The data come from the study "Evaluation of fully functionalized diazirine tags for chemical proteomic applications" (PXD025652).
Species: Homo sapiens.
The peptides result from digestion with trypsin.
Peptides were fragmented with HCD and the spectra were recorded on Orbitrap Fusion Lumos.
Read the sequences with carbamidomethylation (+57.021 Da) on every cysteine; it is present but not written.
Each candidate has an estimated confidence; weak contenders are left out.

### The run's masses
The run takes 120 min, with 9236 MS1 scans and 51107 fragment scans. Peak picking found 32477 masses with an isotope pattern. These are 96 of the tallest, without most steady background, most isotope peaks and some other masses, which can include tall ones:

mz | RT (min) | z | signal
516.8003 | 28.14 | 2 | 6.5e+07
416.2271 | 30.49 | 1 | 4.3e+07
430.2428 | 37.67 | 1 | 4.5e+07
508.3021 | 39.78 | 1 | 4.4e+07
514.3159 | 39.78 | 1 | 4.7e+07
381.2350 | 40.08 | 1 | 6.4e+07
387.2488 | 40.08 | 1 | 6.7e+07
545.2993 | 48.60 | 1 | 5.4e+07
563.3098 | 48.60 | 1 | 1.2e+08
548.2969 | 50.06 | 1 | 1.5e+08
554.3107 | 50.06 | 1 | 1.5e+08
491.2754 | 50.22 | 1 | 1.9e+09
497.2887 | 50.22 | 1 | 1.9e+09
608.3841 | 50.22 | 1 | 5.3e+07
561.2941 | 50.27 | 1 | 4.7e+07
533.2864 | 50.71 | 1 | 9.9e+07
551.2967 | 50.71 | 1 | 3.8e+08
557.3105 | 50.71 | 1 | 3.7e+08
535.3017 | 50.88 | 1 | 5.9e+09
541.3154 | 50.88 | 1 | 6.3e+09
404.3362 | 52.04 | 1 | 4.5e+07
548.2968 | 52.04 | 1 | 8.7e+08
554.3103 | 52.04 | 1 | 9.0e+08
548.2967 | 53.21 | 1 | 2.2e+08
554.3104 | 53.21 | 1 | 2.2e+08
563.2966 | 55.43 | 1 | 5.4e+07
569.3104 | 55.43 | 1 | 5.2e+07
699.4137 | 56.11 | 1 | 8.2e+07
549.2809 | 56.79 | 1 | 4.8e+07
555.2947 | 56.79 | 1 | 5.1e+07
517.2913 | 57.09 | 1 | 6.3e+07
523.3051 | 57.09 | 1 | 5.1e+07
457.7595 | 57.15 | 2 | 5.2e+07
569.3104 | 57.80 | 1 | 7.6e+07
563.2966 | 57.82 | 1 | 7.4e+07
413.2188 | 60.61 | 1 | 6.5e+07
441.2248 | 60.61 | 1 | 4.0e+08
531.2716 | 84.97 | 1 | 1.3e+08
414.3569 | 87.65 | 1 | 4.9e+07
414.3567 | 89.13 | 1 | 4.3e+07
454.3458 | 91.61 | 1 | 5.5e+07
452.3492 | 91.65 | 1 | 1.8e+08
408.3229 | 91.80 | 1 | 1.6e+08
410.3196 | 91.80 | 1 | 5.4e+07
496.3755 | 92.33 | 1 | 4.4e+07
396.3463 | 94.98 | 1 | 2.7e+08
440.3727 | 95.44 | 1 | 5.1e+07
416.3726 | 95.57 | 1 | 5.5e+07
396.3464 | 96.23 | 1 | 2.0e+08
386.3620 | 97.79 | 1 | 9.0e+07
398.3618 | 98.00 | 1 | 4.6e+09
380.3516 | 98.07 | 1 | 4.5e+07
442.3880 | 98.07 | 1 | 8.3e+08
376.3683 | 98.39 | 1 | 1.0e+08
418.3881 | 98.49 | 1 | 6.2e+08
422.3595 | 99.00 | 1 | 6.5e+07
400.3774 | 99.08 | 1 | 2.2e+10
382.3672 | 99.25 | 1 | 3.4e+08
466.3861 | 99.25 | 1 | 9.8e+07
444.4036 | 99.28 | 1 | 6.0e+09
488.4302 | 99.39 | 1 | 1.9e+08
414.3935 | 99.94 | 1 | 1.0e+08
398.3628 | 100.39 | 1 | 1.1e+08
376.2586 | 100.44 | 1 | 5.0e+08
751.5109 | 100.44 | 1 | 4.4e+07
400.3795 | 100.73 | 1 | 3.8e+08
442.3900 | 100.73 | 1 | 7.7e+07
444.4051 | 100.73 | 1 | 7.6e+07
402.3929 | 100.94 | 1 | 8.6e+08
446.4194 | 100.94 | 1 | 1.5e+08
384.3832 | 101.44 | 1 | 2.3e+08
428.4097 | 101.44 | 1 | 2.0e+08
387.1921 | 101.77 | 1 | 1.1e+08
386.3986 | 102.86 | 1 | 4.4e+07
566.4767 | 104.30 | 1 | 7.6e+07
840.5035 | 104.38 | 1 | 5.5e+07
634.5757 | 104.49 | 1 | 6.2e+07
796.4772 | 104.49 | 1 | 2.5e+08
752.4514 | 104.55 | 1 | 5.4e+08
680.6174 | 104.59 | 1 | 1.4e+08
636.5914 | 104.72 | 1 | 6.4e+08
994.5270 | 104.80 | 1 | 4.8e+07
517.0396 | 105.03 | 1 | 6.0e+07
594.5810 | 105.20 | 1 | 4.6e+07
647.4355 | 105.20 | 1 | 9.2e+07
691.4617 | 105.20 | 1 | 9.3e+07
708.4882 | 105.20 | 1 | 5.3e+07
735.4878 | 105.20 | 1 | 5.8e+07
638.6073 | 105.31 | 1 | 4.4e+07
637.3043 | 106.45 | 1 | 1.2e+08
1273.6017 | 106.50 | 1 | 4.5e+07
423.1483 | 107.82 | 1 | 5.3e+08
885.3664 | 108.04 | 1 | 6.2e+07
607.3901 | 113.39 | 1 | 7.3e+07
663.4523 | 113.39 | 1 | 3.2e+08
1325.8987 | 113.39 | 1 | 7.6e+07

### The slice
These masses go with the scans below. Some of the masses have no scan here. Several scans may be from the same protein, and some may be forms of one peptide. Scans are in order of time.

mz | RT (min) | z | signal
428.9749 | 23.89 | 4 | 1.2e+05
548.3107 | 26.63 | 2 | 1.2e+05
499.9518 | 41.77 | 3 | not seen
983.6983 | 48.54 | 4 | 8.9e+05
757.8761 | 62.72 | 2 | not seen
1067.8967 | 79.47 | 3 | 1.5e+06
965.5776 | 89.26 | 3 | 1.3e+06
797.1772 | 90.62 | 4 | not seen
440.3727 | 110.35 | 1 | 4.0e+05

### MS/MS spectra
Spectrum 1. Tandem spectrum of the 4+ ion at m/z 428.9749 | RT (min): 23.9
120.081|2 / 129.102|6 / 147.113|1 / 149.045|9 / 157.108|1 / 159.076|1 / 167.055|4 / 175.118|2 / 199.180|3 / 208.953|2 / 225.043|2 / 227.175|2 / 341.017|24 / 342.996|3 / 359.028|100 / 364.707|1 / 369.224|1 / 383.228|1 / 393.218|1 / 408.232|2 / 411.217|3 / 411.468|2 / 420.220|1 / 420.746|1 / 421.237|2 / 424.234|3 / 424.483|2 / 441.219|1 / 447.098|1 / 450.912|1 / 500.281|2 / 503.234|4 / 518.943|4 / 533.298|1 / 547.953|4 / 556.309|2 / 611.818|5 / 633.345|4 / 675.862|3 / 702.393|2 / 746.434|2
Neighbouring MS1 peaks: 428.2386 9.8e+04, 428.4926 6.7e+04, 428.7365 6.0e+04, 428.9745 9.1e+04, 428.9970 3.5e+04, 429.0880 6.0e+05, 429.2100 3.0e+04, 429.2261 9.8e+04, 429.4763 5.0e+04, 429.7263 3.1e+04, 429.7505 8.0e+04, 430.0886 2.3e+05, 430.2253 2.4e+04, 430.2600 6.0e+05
Putative peptide: ASGFKGQRPETLHER
Estimated probability: 90%
Not ruled out: none
Fragment ions:
120.081|2 = imm F / 129.102|6 = unknown / 147.113|1 = unknown / 149.045|9 = unknown / 157.108|1 = y1-H2O / 159.076|1 = b2 / 167.055|4 = unknown / 175.118|2 = y1 / 199.180|3 = unknown / 208.953|2 = unknown / 225.043|2 = unknown / 227.175|2 = unknown / 341.017|24 = unknown / 342.996|3 = unknown / 359.028|100 = unknown / 364.707|1 = unknown / 369.224|1 = unknown / 383.228|1 = unknown / 393.218|1 = unknown / 408.232|2 = unknown / 411.217|3 = y14^4 / 411.468|2 = y14^4 isotope / 420.220|1 = unknown / 420.746|1 = unknown / 421.237|2 = unknown / 424.234|3 = unknown / 424.483|2 = unknown / 441.219|1 = y3 / 447.098|1 = unknown / 450.912|1 = y11^3 / 500.281|2 = unknown / 503.234|4 = unknown / 518.943|4 = y13^3 / 533.298|1 = unknown / 547.953|4 = y14^3 / 556.309|2 = unknown / 611.818|5 = y10^2 / 633.345|4 = unknown / 675.862|3 = y11^2 / 702.393|2 = unknown / 746.434|2 = unknown

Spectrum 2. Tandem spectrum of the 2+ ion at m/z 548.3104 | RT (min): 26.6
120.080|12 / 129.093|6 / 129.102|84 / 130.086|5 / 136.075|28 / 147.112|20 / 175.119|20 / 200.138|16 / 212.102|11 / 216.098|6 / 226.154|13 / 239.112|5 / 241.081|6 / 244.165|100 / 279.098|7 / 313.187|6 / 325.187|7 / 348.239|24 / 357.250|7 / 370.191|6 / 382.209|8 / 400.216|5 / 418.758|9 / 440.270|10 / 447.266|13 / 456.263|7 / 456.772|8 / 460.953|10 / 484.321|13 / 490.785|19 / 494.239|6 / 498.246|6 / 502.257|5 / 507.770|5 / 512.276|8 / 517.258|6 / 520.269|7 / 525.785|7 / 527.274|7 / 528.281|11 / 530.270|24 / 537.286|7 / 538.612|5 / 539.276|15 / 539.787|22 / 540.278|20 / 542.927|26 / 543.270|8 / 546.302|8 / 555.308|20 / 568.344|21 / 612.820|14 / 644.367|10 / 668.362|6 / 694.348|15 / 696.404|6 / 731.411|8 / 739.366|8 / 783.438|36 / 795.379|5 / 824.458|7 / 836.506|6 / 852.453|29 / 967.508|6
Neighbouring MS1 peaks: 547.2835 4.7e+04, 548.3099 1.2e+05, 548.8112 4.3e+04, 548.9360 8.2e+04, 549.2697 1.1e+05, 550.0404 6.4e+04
Putative peptide: [+42.0106]-AAKSQPNIPK
Estimated probability: 99%
Not ruled out: none
Fragment ions:
120.080|12 = unknown / 129.093|6 = unknown / 129.102|84 = y1-H2O / 130.086|5 = y1-NH3 / 136.075|28 = unknown / 147.112|20 = y1 / 175.119|20 = unknown / 200.138|16 = unknown / 212.102|11 = unknown / 216.098|6 = unknown / 226.154|13 = y2-H2O / 239.112|5 = unknown / 241.081|6 = unknown / 244.165|100 = y2 / 279.098|7 = unknown / 313.187|6 = b3 / 325.187|7 = internal-PNI / 348.239|24 = unknown / 357.250|7 = y3 / 370.191|6 = b7^2 / 382.209|8 = b4-H2O / 400.216|5 = b4 / 418.758|9 = unknown / 440.270|10 = unknown / 447.266|13 = y8-H2O^2 / 456.263|7 = y8^2 / 456.772|8 = unknown / 460.953|10 = unknown / 484.321|13 = unknown / 490.785|19 = unknown / 494.239|6 = unknown / 498.246|6 = unknown / 502.257|5 = unknown / 507.770|5 = unknown / 512.276|8 = unknown / 517.258|6 = unknown / 520.269|7 = unknown / 525.785|7 = unknown / 527.274|7 = unknown / 528.281|11 = b5 / 530.270|24 = unknown / 537.286|7 = unknown / 538.612|5 = unknown / 539.276|15 = unknown / 539.787|22 = unknown / 540.278|20 = unknown / 542.927|26 = unknown / 543.270|8 = unknown / 546.302|8 = unknown / 555.308|20 = unknown / 568.344|21 = y5 / 612.820|14 = unknown / 644.367|10 = unknown / 668.362|6 = unknown / 694.348|15 = unknown / 696.404|6 = y6 / 731.411|8 = unknown / 739.366|8 = b7 / 783.438|36 = y7 / 795.379|5 = unknown / 824.458|7 = a8 / 836.506|6 = unknown / 852.453|29 = b8 / 967.508|6 = unknown

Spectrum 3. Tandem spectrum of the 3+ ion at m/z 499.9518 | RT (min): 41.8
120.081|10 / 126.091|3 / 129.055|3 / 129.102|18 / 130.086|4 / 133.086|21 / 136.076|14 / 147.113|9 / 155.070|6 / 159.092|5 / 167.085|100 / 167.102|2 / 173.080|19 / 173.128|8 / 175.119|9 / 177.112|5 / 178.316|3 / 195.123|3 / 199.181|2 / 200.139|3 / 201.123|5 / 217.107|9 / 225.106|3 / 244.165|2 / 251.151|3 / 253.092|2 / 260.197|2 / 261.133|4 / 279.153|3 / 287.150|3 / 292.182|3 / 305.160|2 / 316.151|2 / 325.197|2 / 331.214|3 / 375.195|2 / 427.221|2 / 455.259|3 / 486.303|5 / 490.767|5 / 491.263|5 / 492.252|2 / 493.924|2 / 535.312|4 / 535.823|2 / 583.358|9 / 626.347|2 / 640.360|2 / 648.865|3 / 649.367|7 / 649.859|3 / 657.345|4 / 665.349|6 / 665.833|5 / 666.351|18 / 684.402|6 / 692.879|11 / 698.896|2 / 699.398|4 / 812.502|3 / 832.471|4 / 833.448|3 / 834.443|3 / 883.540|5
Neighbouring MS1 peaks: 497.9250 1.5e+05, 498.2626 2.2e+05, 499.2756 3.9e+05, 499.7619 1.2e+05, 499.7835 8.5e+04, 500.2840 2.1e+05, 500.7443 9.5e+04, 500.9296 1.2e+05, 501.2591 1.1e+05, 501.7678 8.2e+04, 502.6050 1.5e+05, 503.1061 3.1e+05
Putative peptide: LSDIWAKTPPITR
Estimated probability: 99%
Not ruled out: none
Fragment ions:
120.081|10 = unknown / 126.091|3 = unknown / 129.055|3 = unknown / 129.102|18 = unknown / 130.086|4 = unknown / 133.086|21 = unknown / 136.076|14 = unknown / 147.113|9 = unknown / 155.070|6 = unknown / 159.092|5 = imm W / 167.085|100 = unknown / 167.102|2 = unknown / 173.080|19 = unknown / 173.128|8 = a2 / 175.119|9 = y1 / 177.112|5 = unknown / 178.316|3 = unknown / 195.123|3 = unknown / 199.181|2 = unknown / 200.139|3 = unknown / 201.123|5 = b2 / 217.107|9 = unknown / 225.106|3 = unknown / 244.165|2 = unknown / 251.151|3 = unknown / 253.092|2 = unknown / 260.197|2 = unknown / 261.133|4 = unknown / 279.153|3 = unknown / 287.150|3 = unknown / 292.182|3 = y5^2 / 305.160|2 = unknown / 316.151|2 = b3 / 325.197|2 = unknown / 331.214|3 = unknown / 375.195|2 = unknown / 427.221|2 = unknown / 455.259|3 = unknown / 486.303|5 = y4 / 490.767|5 = unknown / 491.263|5 = unknown / 492.252|2 = unknown / 493.924|2 = unknown / 535.312|4 = y9^2 / 535.823|2 = unknown / 583.358|9 = y5 / 626.347|2 = unknown / 640.360|2 = y11-H2O^2 / 648.865|3 = unknown / 649.367|7 = y11^2 / 649.859|3 = unknown / 657.345|4 = unknown / 665.349|6 = unknown / 665.833|5 = unknown / 666.351|18 = unknown / 684.402|6 = y6 / 692.879|11 = y12^2 / 698.896|2 = unknown / 699.398|4 = unknown / 812.502|3 = y7 / 832.471|4 = unknown / 833.448|3 = unknown / 834.443|3 = unknown / 883.540|5 = y8

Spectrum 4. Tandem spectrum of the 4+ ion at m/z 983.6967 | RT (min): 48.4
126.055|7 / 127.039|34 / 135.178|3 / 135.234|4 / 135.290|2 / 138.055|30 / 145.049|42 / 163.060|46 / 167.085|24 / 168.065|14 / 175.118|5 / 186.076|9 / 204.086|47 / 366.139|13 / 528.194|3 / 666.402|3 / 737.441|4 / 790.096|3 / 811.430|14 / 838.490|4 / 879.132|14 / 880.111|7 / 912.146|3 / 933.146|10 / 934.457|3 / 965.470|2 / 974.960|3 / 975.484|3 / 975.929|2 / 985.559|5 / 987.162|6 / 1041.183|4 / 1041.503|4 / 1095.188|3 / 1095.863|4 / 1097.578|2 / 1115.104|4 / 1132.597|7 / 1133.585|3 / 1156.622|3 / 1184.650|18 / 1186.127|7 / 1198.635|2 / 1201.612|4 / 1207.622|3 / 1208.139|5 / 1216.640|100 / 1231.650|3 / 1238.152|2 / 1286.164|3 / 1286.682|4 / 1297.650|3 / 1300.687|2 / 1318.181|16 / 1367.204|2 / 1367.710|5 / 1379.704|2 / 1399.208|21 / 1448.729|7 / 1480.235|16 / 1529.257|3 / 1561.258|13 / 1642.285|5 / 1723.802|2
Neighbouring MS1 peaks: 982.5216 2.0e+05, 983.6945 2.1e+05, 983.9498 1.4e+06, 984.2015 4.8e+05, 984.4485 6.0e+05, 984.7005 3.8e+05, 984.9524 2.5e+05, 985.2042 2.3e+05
Putative peptide: APPRN[+1702.5813]YSVIVM[+15.9949]FTALQLHR
Estimated probability: 90%
Not ruled out: none
Fragment ions:
126.055|7 = unknown / 127.039|34 = unknown / 135.178|3 = unknown / 135.234|4 = unknown / 135.290|2 = unknown / 138.055|30 = ox HexNAc fragment / 145.049|42 = unknown / 163.060|46 = unknown / 167.085|24 = unknown / 168.065|14 = ox HexNAc-2H2O / 175.118|5 = y1 / 186.076|9 = ox HexNAc-H2O / 204.086|47 = ox HexNAc / 366.139|13 = ox HexHexNAc / 528.194|3 = ox Hex2HexNAc / 666.402|3 = y5 / 737.441|4 = y6 / 790.096|3 = unknown / 811.430|14 = Y1^3 / 838.490|4 = y7 / 879.132|14 = Y2^3 / 880.111|7 = unknown / 912.146|3 = unknown / 933.146|10 = Y3^3 / 934.457|3 = unknown / 965.470|2 = unknown / 974.960|3 = unknown / 975.484|3 = unknown / 975.929|2 = unknown / 985.559|5 = y8 / 987.162|6 = Y4^3 / 1041.183|4 = Y5^3 / 1041.503|4 = unknown / 1095.188|3 = unknown / 1095.863|4 = unknown / 1097.578|2 = unknown / 1115.104|4 = Y0^2 / 1132.597|7 = y9 / 1133.585|3 = unknown / 1156.622|3 = unknown / 1184.650|18 = unknown / 1186.127|7 = unknown / 1198.635|2 = unknown / 1201.612|4 = unknown / 1207.622|3 = unknown / 1208.139|5 = unknown / 1216.640|100 = Y1^2 / 1231.650|3 = y10 / 1238.152|2 = unknown / 1286.164|3 = unknown / 1286.682|4 = unknown / 1297.650|3 = unknown / 1300.687|2 = unknown / 1318.181|16 = Y2^2 / 1367.204|2 = unknown / 1367.710|5 = unknown / 1379.704|2 = unknown / 1399.208|21 = Y3^2 / 1448.729|7 = unknown / 1480.235|16 = Y4^2 / 1529.257|3 = unknown / 1561.258|13 = Y5^2 / 1642.285|5 = unknown / 1723.802|2 = unknown

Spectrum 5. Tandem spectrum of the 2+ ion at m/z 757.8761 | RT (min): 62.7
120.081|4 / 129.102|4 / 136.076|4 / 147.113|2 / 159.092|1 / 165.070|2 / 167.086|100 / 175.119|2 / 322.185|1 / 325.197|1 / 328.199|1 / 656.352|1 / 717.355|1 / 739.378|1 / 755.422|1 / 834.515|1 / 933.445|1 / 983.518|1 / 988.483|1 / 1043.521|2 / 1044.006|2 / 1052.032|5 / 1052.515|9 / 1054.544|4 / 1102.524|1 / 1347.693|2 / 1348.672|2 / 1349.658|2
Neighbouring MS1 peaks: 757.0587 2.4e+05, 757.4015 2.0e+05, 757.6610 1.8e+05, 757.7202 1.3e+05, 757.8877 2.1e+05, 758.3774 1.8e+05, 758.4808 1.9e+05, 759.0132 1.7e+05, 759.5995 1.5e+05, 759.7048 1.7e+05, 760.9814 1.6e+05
Putative peptide: LDALEQQEEGINR
Estimated probability: 65%
Not ruled out: other 35%
Fragment ions:
120.081|4 = unknown / 129.102|4 = unknown / 136.076|4 = unknown / 147.113|2 = unknown / 159.092|1 = unknown / 165.070|2 = unknown / 167.086|100 = unknown / 175.119|2 = y1 / 322.185|1 = unknown / 325.197|1 = unknown / 328.199|1 = unknown / 656.352|1 = unknown / 717.355|1 = y6 / 739.378|1 = unknown / 755.422|1 = unknown / 834.515|1 = unknown / 933.445|1 = unknown / 983.518|1 = unknown / 988.483|1 = unknown / 1043.521|2 = unknown / 1044.006|2 = unknown / 1052.032|5 = unknown / 1052.515|9 = unknown / 1054.544|4 = unknown / 1102.524|1 = y9 / 1347.693|2 = unknown / 1348.672|2 = unknown / 1349.658|2 = unknown

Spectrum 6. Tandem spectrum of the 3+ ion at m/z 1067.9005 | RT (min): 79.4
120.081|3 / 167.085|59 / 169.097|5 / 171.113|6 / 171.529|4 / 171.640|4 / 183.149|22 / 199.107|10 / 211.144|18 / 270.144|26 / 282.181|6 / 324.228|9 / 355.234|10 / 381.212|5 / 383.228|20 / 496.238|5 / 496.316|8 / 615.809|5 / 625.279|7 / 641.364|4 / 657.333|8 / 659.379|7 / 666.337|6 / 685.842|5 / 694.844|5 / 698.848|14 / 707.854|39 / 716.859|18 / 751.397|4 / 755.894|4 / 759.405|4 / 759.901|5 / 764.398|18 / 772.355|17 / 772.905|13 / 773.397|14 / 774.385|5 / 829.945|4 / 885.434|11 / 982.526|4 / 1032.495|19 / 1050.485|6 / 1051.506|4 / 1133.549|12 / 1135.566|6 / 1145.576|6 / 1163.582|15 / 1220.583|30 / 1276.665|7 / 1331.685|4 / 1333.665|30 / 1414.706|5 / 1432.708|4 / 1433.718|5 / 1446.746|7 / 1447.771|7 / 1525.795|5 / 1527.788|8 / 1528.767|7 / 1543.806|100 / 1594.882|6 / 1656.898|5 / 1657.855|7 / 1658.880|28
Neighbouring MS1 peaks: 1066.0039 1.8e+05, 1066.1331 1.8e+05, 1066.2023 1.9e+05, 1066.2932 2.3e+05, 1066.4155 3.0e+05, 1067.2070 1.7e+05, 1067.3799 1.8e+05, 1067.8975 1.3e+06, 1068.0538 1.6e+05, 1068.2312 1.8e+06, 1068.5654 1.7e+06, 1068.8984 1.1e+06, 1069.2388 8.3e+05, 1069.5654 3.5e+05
Putative peptide: TPAIIYSVHTM[+15.9949]TTLIPILSTFLFEDFSK
Estimated probability: 99%
Not ruled out: none
Fragment ions:
120.081|3 = imm F / 167.085|59 = unknown / 169.097|5 = internal-PA / 171.113|6 = a2 / 171.529|4 = unknown / 171.640|4 = unknown / 183.149|22 = internal-IP-CO / 199.107|10 = b2 / 211.144|18 = internal-IP / 270.144|26 = b3 / 282.181|6 = internal-PAI / 324.228|9 = internal-LIP / 355.234|10 = a4 / 381.212|5 = y3 / 383.228|20 = b4 / 496.238|5 = y4 / 496.316|8 = b5 / 615.809|5 = b11^2 / 625.279|7 = y5 / 641.364|4 = b6-H2O / 657.333|8 = b12-H2O^2 / 659.379|7 = b6 / 666.337|6 = b12^2 / 685.842|5 = unknown / 694.844|5 = unknown / 698.848|14 = unknown / 707.854|39 = b13-H2O^2 / 716.859|18 = b13^2 / 751.397|4 = unknown / 755.894|4 = unknown / 759.405|4 = unknown / 759.901|5 = unknown / 764.398|18 = b14-H2O^2 / 772.355|17 = y6 / 772.905|13 = unknown / 773.397|14 = b14^2 / 774.385|5 = unknown / 829.945|4 = b15^2 / 885.434|11 = y7 / 982.526|4 = b9 / 1032.495|19 = y8 / 1050.485|6 = unknown / 1051.506|4 = unknown / 1133.549|12 = y9 / 1135.566|6 = unknown / 1145.576|6 = unknown / 1163.582|15 = unknown / 1220.583|30 = y10 / 1276.665|7 = unknown / 1331.685|4 = unknown / 1333.665|30 = y11 / 1414.706|5 = b13-H2O / 1432.708|4 = b13 / 1433.718|5 = b13 isotope / 1446.746|7 = y12 / 1447.771|7 = unknown / 1525.795|5 = y13-H2O / 1527.788|8 = b14-H2O / 1528.767|7 = unknown / 1543.806|100 = y13 / 1594.882|6 = b15-CH4SO / 1656.898|5 = y14 / 1657.855|7 = unknown / 1658.880|28 = b15

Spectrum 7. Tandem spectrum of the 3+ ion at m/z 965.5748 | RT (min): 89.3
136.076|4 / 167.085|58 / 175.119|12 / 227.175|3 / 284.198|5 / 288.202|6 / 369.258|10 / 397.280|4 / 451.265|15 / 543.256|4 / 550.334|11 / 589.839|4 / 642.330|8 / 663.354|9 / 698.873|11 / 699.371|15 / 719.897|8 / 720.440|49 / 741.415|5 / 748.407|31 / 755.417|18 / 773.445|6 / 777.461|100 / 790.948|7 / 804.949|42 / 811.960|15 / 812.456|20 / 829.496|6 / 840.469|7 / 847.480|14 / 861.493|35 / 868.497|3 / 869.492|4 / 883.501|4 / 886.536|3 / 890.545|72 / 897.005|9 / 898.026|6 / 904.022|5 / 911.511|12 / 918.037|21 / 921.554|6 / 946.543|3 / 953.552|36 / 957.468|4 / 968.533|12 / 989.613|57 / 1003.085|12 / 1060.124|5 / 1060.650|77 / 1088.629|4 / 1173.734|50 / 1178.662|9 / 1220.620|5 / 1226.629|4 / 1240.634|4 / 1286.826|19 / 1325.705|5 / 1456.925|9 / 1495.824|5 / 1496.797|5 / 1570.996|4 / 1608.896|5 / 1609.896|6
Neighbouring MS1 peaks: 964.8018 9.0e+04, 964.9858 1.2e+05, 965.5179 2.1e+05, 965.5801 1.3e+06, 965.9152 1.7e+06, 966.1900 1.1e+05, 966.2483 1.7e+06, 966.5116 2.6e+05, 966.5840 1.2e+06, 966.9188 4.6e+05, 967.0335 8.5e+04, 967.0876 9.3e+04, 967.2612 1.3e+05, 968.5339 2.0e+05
Putative peptide: VIRPPNYAGPLM[+15.9949]LGLLLAVIGGLVYLR
Estimated probability: 99%
Not ruled out: none
Fragment ions:
136.076|4 = imm Y / 167.085|58 = unknown / 175.119|12 = y1 / 227.175|3 = internal-LL / 284.198|5 = internal-LGL / 288.202|6 = y2 / 369.258|10 = b3 / 397.280|4 = internal-LGLL / 451.265|15 = y3 / 543.256|4 = internal-PPNYA / 550.334|11 = y4 / 589.839|4 = b11^2 / 642.330|8 = unknown / 663.354|9 = b12^2 / 698.873|11 = unknown / 699.371|15 = unknown / 719.897|8 = b13^2 / 720.440|49 = y6 / 741.415|5 = unknown / 748.407|31 = b14^2 / 755.417|18 = unknown / 773.445|6 = unknown / 777.461|100 = y7 / 790.948|7 = unknown / 804.949|42 = b15^2 / 811.960|15 = unknown / 812.456|20 = unknown / 829.496|6 = unknown / 840.469|7 = b7 / 847.480|14 = unknown / 861.493|35 = b16^2 / 868.497|3 = unknown / 869.492|4 = unknown / 883.501|4 = unknown / 886.536|3 = unknown / 890.545|72 = y8 / 897.005|9 = unknown / 898.026|6 = unknown / 904.022|5 = unknown / 911.511|12 = b8 / 918.037|21 = b17^2 / 921.554|6 = unknown / 946.543|3 = unknown / 953.552|36 = b18^2 / 957.468|4 = unknown / 968.533|12 = b9 / 989.613|57 = y9 / 1003.085|12 = b19^2 / 1060.124|5 = unknown / 1060.650|77 = y10 / 1088.629|4 = unknown / 1173.734|50 = y11 / 1178.662|9 = b11 / 1220.620|5 = unknown / 1226.629|4 = unknown / 1240.634|4 = unknown / 1286.826|19 = y12 / 1325.705|5 = b12 / 1456.925|9 = y14 / 1495.824|5 = unknown / 1496.797|5 = unknown / 1570.996|4 = unknown / 1608.896|5 = b15 / 1609.896|6 = b15 isotope

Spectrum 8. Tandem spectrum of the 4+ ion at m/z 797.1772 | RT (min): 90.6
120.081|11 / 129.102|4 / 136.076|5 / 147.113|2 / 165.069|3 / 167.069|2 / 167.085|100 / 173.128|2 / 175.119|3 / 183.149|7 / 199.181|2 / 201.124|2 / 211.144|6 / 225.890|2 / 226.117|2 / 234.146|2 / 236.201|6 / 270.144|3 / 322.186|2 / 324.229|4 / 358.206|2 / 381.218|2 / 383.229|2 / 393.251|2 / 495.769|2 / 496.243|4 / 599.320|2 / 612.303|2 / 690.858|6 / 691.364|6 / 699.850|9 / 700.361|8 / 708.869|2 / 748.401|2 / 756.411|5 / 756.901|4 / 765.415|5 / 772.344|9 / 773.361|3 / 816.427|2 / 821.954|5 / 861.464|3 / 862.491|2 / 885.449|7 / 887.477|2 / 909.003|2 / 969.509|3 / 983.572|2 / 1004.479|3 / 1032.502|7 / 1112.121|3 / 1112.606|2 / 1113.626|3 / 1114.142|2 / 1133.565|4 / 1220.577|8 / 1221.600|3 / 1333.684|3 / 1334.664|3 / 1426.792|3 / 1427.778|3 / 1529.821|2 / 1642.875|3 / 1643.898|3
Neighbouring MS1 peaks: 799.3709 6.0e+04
Against scan 6, the neutral mass is about 16.00 Da lighter. The peaks in common include scan 6's y3, y4, y6, y7, y8, y9, y10 and y11. Moved by the same mass, divided by the ion's charge: that scan's b13^2 to 708.869, b14^2 to 765.415, b15 to 1642.875, b15^2 to 821.954.
Putative peptide: TPAIIYSVHTMTTLIPILSTFLFEDFSK
Estimated probability: 99%
Not ruled out: none
Fragment ions:
120.081|11 = imm F / 129.102|4 = y1-H2O / 136.076|5 = imm Y / 147.113|2 = y1 / 165.069|3 = unknown / 167.069|2 = unknown / 167.085|100 = unknown / 173.128|2 = unknown / 175.119|3 = unknown / 183.149|7 = unknown / 199.181|2 = unknown / 201.124|2 = unknown / 211.144|6 = unknown / 225.890|2 = unknown / 226.117|2 = unknown / 234.146|2 = y2 / 236.201|6 = unknown / 270.144|3 = b3 / 322.186|2 = unknown / 324.229|4 = internal-LIP / 358.206|2 = unknown / 381.218|2 = y3 / 383.229|2 = b4 / 393.251|2 = unknown / 495.769|2 = unknown / 496.243|4 = y4 / 599.320|2 = unknown / 612.303|2 = unknown / 690.858|6 = unknown / 691.364|6 = unknown / 699.850|9 = b13-H2O^2 / 700.361|8 = unknown / 708.869|2 = b13^2 / 748.401|2 = unknown / 756.411|5 = b14-H2O^2 / 756.901|4 = unknown / 765.415|5 = b14^2 / 772.344|9 = y6 / 773.361|3 = unknown / 816.427|2 = unknown / 821.954|5 = b15^2 / 861.464|3 = b16-H2O^2 / 862.491|2 = unknown / 885.449|7 = y7 / 887.477|2 = unknown / 909.003|2 = unknown / 969.509|3 = unknown / 983.572|2 = b18^2 / 1004.479|3 = unknown / 1032.502|7 = y8 / 1112.121|3 = unknown / 1112.606|2 = unknown / 1113.626|3 = unknown / 1114.142|2 = unknown / 1133.565|4 = y9 / 1220.577|8 = y10 / 1221.600|3 = unknown / 1333.684|3 = y11 / 1334.664|3 = unknown / 1426.792|3 = unknown / 1427.778|3 = unknown / 1529.821|2 = b14 / 1642.875|3 = b15 / 1643.898|3 = unknown

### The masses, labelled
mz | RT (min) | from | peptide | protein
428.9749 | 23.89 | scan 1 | ASGFKGQRPETLHER | TMEM97
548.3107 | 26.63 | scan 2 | [+42.0106]-AAKSQPNIPK | DHCR7
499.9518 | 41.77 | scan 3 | LSDIWAKTPPITR | DHCR7
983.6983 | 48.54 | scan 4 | APPRN[+1702.5813]YSVIVM[+15.9949]FTALQLHR | MAGT1
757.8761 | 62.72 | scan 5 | LDALEQQEEGINR (uncertain) | ARL6IP5, if the peptide is right
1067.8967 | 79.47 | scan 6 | TPAIIYSVHTM[+15.9949]TTLIPILSTFLFEDFSK | TMEM97
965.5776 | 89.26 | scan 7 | VIRPPNYAGPLM[+15.9949]LGLLLAVIGGLVYLR | MAGT1
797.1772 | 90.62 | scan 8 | TPAIIYSVHTMTTLIPILSTFLFEDFSK | TMEM97
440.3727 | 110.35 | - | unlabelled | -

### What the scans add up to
- Scans 1, 6 and 8: 2 peptides of Sigma intracellular receptor 2 (TMEM97, Q5BJF2). These scans cover residues 98-140 of its 176 residues.
- Scans 2 and 3: 2 peptides of 7-dehydrocholesterol reductase (DHCR7, Q9UBM7). These scans cover residues 2-11 and 82-94 of its 475 residues.
- Scans 4 and 7: 2 peptides of Dolichyl-diphosphooligosaccharide--protein glycosyltransferase subunit MAGT1 (MAGT1, Q9H0U3). These scans cover residues 67-85 and 180-206 of its 335 residues.